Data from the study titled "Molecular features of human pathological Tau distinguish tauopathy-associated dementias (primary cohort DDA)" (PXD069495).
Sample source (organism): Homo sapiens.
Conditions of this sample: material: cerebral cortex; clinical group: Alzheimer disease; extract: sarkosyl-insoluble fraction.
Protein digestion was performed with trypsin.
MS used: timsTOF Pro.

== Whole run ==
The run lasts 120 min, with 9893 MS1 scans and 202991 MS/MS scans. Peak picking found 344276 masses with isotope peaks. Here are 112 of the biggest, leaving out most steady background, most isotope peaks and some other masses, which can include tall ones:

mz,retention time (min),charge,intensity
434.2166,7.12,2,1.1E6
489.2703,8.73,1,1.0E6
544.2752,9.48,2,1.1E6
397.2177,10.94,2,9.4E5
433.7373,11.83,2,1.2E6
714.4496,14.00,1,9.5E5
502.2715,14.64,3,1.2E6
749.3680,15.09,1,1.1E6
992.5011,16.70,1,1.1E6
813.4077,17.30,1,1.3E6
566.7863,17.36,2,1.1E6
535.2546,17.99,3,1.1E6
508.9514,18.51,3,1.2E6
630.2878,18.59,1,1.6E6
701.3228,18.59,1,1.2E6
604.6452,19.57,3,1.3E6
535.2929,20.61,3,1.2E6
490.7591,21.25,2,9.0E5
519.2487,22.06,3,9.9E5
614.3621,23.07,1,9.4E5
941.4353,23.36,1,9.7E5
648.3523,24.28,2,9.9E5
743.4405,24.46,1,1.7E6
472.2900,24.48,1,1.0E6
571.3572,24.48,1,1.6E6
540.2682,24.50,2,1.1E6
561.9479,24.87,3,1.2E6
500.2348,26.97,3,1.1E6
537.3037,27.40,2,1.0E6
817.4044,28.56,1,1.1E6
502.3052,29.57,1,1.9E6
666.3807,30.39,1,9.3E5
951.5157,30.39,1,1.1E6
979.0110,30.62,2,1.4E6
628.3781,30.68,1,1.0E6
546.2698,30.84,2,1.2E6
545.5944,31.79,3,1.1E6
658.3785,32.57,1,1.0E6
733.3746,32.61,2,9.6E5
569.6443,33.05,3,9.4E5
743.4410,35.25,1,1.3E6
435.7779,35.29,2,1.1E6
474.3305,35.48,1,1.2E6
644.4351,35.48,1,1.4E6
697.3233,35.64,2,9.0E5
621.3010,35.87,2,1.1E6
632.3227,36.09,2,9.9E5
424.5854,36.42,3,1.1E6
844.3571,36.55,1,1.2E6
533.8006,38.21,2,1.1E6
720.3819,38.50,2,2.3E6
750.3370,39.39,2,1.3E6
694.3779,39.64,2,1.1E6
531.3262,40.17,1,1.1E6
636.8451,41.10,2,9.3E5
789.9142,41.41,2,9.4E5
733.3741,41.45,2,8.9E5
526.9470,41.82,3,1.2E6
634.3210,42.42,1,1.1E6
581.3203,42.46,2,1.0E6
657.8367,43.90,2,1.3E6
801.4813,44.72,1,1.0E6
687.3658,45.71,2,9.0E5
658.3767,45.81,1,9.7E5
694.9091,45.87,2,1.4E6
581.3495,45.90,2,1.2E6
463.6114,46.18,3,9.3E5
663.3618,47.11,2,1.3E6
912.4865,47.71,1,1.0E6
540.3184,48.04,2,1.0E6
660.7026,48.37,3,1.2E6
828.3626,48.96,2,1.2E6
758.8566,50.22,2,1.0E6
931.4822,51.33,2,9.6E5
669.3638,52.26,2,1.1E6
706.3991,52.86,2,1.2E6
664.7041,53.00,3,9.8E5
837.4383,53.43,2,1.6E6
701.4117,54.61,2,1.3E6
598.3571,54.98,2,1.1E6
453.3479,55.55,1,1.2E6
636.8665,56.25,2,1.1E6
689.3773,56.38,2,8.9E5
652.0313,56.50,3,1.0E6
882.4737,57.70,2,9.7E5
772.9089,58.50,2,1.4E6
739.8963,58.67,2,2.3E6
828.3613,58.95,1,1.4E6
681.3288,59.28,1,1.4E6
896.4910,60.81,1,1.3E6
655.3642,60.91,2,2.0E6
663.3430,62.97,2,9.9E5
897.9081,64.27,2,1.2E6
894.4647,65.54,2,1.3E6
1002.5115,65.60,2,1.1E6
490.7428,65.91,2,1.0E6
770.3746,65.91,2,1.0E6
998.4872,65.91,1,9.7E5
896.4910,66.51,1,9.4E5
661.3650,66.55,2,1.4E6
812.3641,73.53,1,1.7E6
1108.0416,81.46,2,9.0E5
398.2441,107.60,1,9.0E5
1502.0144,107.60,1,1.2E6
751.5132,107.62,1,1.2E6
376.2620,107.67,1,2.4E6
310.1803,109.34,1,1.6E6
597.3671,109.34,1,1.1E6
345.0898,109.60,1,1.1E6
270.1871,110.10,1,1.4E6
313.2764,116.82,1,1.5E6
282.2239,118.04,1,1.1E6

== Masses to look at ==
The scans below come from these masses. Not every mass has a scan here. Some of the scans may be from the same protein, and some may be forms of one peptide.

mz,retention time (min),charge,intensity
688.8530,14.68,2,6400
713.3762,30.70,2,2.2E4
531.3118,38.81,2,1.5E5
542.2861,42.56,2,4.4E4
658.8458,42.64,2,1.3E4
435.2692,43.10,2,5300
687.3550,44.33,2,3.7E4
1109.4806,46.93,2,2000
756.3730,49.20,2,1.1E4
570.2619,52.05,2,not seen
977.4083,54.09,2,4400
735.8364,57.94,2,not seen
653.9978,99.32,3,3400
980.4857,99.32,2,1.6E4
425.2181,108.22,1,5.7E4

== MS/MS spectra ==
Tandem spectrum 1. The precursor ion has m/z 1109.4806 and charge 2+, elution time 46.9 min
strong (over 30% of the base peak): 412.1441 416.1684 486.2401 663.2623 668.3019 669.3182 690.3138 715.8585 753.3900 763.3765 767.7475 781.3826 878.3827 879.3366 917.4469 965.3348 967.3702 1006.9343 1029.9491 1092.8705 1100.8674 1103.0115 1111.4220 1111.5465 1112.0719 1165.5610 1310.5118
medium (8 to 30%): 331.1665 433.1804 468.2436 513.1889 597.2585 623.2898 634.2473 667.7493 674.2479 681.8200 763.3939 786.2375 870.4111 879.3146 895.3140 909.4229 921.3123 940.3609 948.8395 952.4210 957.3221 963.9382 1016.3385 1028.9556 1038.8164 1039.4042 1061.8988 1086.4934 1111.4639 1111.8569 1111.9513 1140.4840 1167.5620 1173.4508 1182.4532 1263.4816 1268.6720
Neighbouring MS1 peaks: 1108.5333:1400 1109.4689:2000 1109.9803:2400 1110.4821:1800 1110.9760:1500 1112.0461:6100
Fragment annotation: 663.2623 y7, 879.3366 y9, 597.2585 b5, 668.3019 b6, 781.3826 b7, 1165.5610 b10, 763.3765 b7-H2O, 753.3900 a7
Putative peptide: FTGYQAIQQQSSSETEGEGGN (good)
From: Hepatoma-derived growth factor-related protein 3 (HDGFL3, Q9Y3E1)

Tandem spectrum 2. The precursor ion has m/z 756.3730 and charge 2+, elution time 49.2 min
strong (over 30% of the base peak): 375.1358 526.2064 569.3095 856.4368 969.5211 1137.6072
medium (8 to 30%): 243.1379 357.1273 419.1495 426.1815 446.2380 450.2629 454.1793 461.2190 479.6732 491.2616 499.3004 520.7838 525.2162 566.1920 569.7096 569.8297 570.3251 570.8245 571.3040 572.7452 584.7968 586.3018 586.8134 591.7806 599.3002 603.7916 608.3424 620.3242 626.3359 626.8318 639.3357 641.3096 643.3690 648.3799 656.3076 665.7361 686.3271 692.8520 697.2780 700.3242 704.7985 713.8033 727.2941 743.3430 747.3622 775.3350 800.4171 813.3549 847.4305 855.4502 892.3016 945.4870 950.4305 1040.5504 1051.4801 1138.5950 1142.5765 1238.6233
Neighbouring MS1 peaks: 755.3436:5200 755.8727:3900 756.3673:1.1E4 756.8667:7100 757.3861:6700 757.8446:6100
Fragment annotation: 571.3040 y4, 686.3271 y5, 856.4368 y7, 969.5211 y8, 1040.5504 y9, 520.7838 y9(2+), 1137.6072 y10, 569.3095 y10(2+), 626.3359 y11(2+), 375.1358 b3, 656.3076 b6, 357.1273 b3-H2O, 454.1793 b4-H2O, 525.2162 b5-H2O, 747.3622 prec-H2O(2+), 626.8318 y11(2+) iso1
Putative peptide: EMNPALGIDC(+71.04)LHK (firm)
From: T-complex protein 1 subunit epsilon (CCT5, P48643)

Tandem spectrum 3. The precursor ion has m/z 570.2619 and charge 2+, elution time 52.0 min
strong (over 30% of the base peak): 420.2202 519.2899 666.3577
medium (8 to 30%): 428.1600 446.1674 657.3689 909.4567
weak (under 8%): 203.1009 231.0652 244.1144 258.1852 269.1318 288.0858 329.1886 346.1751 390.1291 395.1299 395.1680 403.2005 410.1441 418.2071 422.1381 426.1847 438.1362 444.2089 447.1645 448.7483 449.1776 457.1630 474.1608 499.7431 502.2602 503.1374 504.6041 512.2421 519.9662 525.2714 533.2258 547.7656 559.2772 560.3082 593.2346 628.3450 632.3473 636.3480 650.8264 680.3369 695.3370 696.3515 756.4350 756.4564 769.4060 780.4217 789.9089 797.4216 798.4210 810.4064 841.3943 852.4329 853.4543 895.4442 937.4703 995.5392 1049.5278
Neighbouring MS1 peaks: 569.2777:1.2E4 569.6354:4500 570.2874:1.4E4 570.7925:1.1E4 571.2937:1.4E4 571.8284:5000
Fragment annotation: 420.2202 y4, 519.2899 y5, 666.3577 y6, 852.4329 y7, 909.4567 y8, 231.0652 b2, 288.0858 b3, 474.1608 b4, 346.1751 y3-NH3, 403.2005 y4-NH3, 502.2602 y5-NH3, 418.2071 y7-NH3(2+), 446.1674 a4
Putative peptide: DDGWFVGTSR (firm)
From: Sorbin and SH3 domain-containing protein 1 (SORBS1, Q9BX66) (or a close relative)

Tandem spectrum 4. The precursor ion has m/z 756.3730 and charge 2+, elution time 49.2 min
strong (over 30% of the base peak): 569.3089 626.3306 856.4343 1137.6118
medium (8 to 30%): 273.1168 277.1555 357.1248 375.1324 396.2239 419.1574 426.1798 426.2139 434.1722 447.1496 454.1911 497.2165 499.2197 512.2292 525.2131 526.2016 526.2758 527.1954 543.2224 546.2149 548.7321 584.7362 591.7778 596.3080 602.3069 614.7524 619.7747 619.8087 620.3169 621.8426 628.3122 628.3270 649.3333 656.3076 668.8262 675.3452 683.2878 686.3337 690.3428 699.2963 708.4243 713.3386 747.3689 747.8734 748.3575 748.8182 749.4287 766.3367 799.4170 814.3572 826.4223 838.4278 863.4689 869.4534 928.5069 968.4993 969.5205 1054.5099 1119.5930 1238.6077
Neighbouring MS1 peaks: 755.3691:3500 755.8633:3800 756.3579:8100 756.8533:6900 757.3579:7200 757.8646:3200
The same precursor as scan 2 and at about the same time. Shared peaks include that scan's b3, b6, y5, y7, y8, y10, y10(2+) and y11(2+).
Fragment annotation: 686.3337 y5, 799.4170 y6, 856.4343 y7, 969.5205 y8, 1137.6118 y10, 569.3089 y10(2+), 626.3306 y11(2+), 375.1324 b3, 543.2224 b5, 656.3076 b6, 713.3386 b7, 826.4223 b8, 838.4278 y7-H2O, 1119.5930 y10-H2O, 357.1248 b3-H2O, 525.2131 b5-H2O, 526.2016 b5-NH3, 628.3122 a6, 747.3689 prec-H2O(2+), 396.2239 int(NPAL), 747.8734 prec-H2O(2+) iso1
Putative peptide: EMNPALGIDC(+71.04)LHK (firm)
From: T-complex protein 1 subunit epsilon (CCT5, P48643)

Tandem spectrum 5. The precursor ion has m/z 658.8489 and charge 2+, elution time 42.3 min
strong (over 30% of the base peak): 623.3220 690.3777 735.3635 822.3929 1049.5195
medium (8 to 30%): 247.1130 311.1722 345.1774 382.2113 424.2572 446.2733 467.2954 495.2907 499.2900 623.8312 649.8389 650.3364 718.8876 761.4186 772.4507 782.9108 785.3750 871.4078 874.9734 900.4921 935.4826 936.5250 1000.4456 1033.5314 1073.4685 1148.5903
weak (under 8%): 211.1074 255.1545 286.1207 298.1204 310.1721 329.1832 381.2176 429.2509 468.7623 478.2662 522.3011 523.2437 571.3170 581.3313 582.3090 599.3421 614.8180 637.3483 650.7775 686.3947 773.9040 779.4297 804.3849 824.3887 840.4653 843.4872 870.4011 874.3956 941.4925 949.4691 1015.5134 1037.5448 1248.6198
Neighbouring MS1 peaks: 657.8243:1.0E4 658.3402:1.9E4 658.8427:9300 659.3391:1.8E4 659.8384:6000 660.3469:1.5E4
Fragment annotation: 446.2733 y4, 735.3635 y7, 822.3929 y8, 935.4826 y9, 1049.5195 y10, 1148.5903 y11, 623.3220 y12(2+), 382.2113 b4, 495.2907 b5, 871.4078 b9, 429.2509 y4-NH3, 804.3849 y8-H2O, 614.8180 y12-NH3(2+), 478.2662 b5-NH3, 467.2954 a5, 649.8389 prec-H2O(2+), 650.3364 prec-NH3(2+), 311.1722 int(PVN), 424.2572 int(PVNI)
Putative peptide: APVNISSSDLTGR (firm)
From: Casein kinase I isoform delta (CSNK1D, P48730)

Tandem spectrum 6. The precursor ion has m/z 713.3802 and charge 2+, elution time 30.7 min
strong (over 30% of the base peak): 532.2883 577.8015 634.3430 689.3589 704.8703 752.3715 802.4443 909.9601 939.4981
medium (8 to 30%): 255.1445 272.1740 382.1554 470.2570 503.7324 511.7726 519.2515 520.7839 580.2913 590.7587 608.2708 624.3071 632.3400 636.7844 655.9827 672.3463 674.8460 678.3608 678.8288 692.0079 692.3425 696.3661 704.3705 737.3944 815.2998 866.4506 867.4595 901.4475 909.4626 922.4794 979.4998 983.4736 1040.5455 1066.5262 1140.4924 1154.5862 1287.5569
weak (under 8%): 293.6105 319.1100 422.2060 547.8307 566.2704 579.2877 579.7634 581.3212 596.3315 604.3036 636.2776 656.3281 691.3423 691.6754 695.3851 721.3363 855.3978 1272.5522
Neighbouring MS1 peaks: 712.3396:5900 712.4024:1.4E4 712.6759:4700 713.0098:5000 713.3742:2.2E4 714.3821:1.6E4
Fragment annotation: 519.2515 y4, 632.3400 y5, 689.3589 y6, 802.4443 y7, 939.4981 y8, 470.2570 y8(2+), 1040.5455 y9, 520.7839 y9(2+), 1154.5862 y10, 577.8015 y10(2+), 634.3430 y11(2+), 624.3071 b6, 737.3944 b7, 922.4794 y8-NH3, 511.7726 y9-H2O(2+), 704.3705 prec-H2O(2+), 704.8703 prec-NH3(2+)
Putative peptide: ASINTHLGIEQSR (firm)
From: Casein kinase I isoform delta (CSNK1D, P48730) (or a close relative)

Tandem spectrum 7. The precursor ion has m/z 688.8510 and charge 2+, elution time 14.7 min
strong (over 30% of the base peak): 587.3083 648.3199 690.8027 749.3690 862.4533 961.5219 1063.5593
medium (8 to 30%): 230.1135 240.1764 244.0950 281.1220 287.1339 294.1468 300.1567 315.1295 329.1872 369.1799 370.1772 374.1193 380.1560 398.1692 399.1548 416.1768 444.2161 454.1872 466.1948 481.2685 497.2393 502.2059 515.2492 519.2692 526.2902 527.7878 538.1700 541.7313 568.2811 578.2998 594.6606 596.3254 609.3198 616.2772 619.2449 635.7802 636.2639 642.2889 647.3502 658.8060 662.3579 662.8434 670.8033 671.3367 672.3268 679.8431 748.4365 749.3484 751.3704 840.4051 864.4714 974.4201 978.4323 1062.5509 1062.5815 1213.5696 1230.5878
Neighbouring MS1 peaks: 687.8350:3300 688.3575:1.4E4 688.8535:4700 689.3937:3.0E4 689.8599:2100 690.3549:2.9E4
Fragment annotation: 519.2692 y4, 648.3199 y5, 749.3690 y6, 862.4533 y7, 961.5219 y8, 481.2685 y8(2+), 1062.5815 y9, 315.1295 b3, 416.1768 b4, 515.2492 b5, 1230.5878 b11, 587.3083 y10-NH3(2+), 398.1692 b4-H2O, 399.1548 b4-NH3, 497.2393 b5-H2O, 840.4051 b8-H2O, 1213.5696 b11-NH3, 287.1339 a3, 679.8431 prec-H2O(2+), 230.1135 int(QT), 244.0950 int(DQ), 374.1193 int(EDE)
Putative peptide: ADQTVLTEDEKK (firm)
From: Secretogranin-1 (CHGB, P05060)

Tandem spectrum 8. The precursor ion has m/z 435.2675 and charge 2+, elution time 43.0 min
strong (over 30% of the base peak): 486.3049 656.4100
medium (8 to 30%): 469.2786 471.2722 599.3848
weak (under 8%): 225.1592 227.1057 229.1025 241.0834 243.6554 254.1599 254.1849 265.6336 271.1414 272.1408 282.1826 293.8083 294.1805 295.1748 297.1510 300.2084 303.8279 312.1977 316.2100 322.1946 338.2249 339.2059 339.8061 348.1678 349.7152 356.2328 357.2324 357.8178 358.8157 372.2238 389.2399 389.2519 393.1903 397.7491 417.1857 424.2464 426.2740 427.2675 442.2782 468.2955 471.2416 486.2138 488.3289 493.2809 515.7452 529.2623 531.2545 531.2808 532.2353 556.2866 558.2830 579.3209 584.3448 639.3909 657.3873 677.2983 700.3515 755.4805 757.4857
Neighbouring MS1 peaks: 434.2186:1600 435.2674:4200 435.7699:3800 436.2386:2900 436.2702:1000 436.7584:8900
Fragment annotation: 389.2519 y3, 486.3049 y4, 243.6554 y4(2+), 599.3848 y5, 656.4100 y6, 755.4805 y7, 271.1414 b4, 372.2238 y3-NH3, 468.2955 y4-H2O, 469.2786 y4-NH3, 639.3909 y6-NH3, 397.7491 y8-H2O(2+)
Putative peptide: GGVGIPTIR (firm)
From: Casein kinase I isoform delta (CSNK1D, P48730)

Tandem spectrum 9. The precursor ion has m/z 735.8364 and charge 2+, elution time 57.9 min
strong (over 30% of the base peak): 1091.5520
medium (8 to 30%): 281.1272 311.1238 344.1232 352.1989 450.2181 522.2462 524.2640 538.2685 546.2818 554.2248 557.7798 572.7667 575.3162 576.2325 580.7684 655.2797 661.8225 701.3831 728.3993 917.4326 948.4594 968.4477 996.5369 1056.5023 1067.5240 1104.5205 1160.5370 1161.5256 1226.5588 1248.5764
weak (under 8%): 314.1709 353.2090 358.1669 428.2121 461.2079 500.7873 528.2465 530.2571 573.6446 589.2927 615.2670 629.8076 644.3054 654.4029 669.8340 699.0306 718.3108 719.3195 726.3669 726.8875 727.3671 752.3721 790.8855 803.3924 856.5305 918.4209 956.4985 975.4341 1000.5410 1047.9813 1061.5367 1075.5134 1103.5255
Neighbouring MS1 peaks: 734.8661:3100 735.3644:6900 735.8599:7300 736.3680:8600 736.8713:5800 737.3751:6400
Fragment annotation: 311.1238 y2, 554.2248 y4, 589.2927 b5, 803.3924 b7, 917.4326 b8, 1103.5255 b9, 1160.5370 b10, 580.7684 b10(2+), 450.2181 b8-H2O(2+), 1075.5134 a9
Putative peptide: KPFSEDVNWGYE (fair)
From: Secretogranin-1 (CHGB, P05060), if the peptide is right

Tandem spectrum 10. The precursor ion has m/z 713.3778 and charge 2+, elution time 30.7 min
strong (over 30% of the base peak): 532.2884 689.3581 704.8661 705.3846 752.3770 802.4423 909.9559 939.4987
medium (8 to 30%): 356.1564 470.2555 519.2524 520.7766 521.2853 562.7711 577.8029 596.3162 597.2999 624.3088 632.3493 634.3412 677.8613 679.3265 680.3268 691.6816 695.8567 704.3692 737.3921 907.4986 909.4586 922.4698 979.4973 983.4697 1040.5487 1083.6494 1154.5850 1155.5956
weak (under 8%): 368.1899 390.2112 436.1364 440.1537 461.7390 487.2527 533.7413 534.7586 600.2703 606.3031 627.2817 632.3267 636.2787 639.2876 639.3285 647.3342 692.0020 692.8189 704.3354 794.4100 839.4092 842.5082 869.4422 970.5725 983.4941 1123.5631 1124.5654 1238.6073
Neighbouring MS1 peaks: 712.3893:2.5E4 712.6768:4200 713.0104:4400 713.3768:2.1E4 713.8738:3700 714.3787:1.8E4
The same precursor as scan 6 and at about the same time. Shared peaks include scan 6's y7, y8, y8(2+), y9, y9(2+), y10, y10(2+) and y11(2+).
Fragment annotation: 390.2112 y3, 519.2524 y4, 632.3267 y5, 689.3581 y6, 802.4423 y7, 939.4987 y8, 470.2555 y8(2+), 1040.5487 y9, 520.7766 y9(2+), 1154.5850 y10, 577.8029 y10(2+), 634.3412 y11(2+), 677.8613 y12(2+), 487.2527 b5, 624.3088 b6, 737.3921 b7, 794.4100 b8, 907.4986 b9, 922.4698 y8-NH3, 461.7390 y8-NH3(2+), 368.1899 b4-H2O, 606.3031 b6-H2O, 596.3162 a6, 704.3692 prec-H2O(2+), 704.8661 prec-NH3(2+), 1155.5956 y10 iso1
Putative peptide: ASINTHLGIEQSR (firm)
From: Casein kinase I isoform delta (CSNK1D, P48730) (or a close relative)

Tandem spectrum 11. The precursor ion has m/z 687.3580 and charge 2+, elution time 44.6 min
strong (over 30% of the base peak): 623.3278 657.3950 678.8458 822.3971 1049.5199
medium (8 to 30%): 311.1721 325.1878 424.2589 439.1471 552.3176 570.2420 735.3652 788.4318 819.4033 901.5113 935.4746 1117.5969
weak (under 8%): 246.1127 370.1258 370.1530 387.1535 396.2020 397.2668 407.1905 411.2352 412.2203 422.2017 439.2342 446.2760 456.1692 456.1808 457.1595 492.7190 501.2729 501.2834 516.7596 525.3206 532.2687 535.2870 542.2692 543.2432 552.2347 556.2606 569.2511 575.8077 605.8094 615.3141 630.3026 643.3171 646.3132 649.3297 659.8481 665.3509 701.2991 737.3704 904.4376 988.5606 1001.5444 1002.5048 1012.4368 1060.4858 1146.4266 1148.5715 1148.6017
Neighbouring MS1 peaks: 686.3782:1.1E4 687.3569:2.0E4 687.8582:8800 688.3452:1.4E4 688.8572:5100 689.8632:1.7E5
Against scan 5, the neutral mass is about 57.02 Da heavier. Shared peaks include that scan's y4, y7, y8, y9, y10, y11 and y12(2+). Moved by the same mass: that scan's b4 to 439.2342 (b5 here), b5 to 552.3176 (b6 here).
Fragment annotation: 446.2760 y4, 735.3652 y7, 822.3971 y8, 935.4746 y9, 1049.5199 y10, 1148.6017 y11, 623.3278 y12(2+), 325.1878 b4, 439.2342 b5, 552.3176 b6, 516.7596 y10-NH3(2+), 422.2017 b5-NH3, 535.2870 b6-NH3, 411.2352 a5, 678.8458 prec-NH3(2+), 311.1721 int(PVN), 424.2589 int(PVNI)
Putative peptide: GAPVNISSSDLTGR (firm)
From: Casein kinase I isoform delta (CSNK1D, P48730)
Likely interfering peptide: QEESLMPSQVVK [z=2] - 387.1535 b3, 657.3950 y6, 788.4318 y7, 1117.5969 y10

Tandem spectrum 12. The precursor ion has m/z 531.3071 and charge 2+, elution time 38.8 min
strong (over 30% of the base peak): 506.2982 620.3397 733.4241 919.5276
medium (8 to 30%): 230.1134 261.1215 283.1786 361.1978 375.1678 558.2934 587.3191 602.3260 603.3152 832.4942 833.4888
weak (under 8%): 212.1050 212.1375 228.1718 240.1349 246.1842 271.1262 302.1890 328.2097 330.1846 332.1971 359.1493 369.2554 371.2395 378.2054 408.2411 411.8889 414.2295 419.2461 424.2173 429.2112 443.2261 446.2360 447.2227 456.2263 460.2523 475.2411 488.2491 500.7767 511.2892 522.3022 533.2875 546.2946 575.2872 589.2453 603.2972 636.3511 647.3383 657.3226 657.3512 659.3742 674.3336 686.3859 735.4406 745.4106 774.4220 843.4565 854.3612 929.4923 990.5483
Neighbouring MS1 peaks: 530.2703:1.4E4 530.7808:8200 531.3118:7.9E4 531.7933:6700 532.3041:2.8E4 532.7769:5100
Fragment annotation: 246.1842 y2, 506.2982 y4, 620.3397 y5, 733.4241 y6, 832.4942 y7, 919.5276 y8, 230.1134 b3, 228.1718 y2-H2O, 603.3152 y5-NH3, 408.2411 y7-NH3(2+), 212.1050 b3-H2O, 522.3022 prec-H2O(2+), 261.1215 int(PY), 375.1678 int(NPY), 488.2491 int(LNPY)
Putative peptide: AASVLNPYVK (firm)
From: ATP synthase peripheral stalk subunit OSCP, mitochondrial (ATP5PO, P48047)

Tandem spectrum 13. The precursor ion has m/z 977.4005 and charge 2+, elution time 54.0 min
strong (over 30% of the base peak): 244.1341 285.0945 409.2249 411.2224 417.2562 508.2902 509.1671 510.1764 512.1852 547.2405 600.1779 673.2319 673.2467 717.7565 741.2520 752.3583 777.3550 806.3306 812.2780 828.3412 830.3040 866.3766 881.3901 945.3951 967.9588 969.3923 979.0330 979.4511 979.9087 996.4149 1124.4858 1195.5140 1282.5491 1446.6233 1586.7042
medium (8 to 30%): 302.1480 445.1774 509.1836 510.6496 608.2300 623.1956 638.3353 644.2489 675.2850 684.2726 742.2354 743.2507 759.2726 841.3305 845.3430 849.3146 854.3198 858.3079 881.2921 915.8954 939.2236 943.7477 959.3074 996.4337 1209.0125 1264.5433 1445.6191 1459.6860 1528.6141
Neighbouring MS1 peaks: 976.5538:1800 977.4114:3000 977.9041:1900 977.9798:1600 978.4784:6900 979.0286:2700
Fragment annotation: 409.2249 y3, 508.2902 y4, 752.3583 y6, 881.3901 y7, 996.4337 y8, 1124.4858 y9, 1195.5140 y10, 1282.5491 y11, 1445.6191 y12, 509.1671 b4, 759.2726 b6, 830.3040 b7, 1264.5433 y11-H2O, 741.2520 b6-H2O, 812.2780 b7-H2O, 1446.6233 y12 iso1
Putative peptide: (+27.99)-AMYDYSAQDEDEVSFR (good)
From: Isoform 2 of Nebulette (NEBL, O76041-2) (or a close relative)

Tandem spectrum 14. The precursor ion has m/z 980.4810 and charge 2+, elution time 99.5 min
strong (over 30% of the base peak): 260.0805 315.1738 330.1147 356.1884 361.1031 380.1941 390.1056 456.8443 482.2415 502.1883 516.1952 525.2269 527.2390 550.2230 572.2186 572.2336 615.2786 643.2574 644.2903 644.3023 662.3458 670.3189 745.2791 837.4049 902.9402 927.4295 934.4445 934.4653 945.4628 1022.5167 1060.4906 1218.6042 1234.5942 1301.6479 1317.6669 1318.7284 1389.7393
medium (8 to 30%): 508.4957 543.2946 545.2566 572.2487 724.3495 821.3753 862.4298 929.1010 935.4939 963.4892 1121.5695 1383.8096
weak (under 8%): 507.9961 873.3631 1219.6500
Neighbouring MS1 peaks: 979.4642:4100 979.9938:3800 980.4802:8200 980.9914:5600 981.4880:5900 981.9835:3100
Fragment annotation: 550.2230 y4, 821.3753 y7, 934.4653 y8, 1218.6042 y11, 1317.6669 y12, 330.1147 b3, 572.2336 b5, 643.2574 b6, 927.4295 b9, 1121.5695 b11-H2O, 615.2786 a6, 356.1884 int(AVNA)
Putative peptide: (-17.03)-QM(+15.99)AEIAVNAVLTVADMER (good)
From: T-complex protein 1 subunit epsilon (CCT5, P48643)

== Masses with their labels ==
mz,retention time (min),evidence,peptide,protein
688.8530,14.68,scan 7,ADQTVLTEDEKK,CHGB
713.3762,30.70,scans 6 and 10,ASINTHLGIEQSR,CSNK1D (or a close relative)
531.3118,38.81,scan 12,AASVLNPYVK,ATP5PO
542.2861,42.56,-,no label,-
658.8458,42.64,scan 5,APVNISSSDLTGR,CSNK1D
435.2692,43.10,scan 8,GGVGIPTIR,CSNK1D
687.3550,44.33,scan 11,GAPVNISSSDLTGR,CSNK1D
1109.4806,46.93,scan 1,FTGYQAIQQQSSSETEGEGGN,HDGFL3
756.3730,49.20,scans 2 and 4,EMNPALGIDC(+71.04)LHK,CCT5
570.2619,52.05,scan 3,DDGWFVGTSR,SORBS1 (or a close relative)
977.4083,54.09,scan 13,(+27.99)-AMYDYSAQDEDEVSFR,NEBL (or a close relative)
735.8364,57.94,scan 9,KPFSEDVNWGYE (uncertain),"CHGB, if the peptide is right"
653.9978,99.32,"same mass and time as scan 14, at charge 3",(-17.03)-QM(+15.99)AEIAVNAVLTVADMER,CCT5
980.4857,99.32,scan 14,(-17.03)-QM(+15.99)AEIAVNAVLTVADMER,CCT5
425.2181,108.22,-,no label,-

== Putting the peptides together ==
- Scans 2, 4 and 14: 2 peptides of T-complex protein 1 subunit epsilon (CCT5, P48643). These scans cover residues 184-201 and 484-496 of its 541 residues.
- Scans 5, 6, 8, 10 and 11: 4 peptides of Casein kinase I isoform delta (CSNK1D, P48730). These scans cover residues 61-69, 180-192 and 376-389 of its 415 residues. 1 of the peptides could also come from a close relative.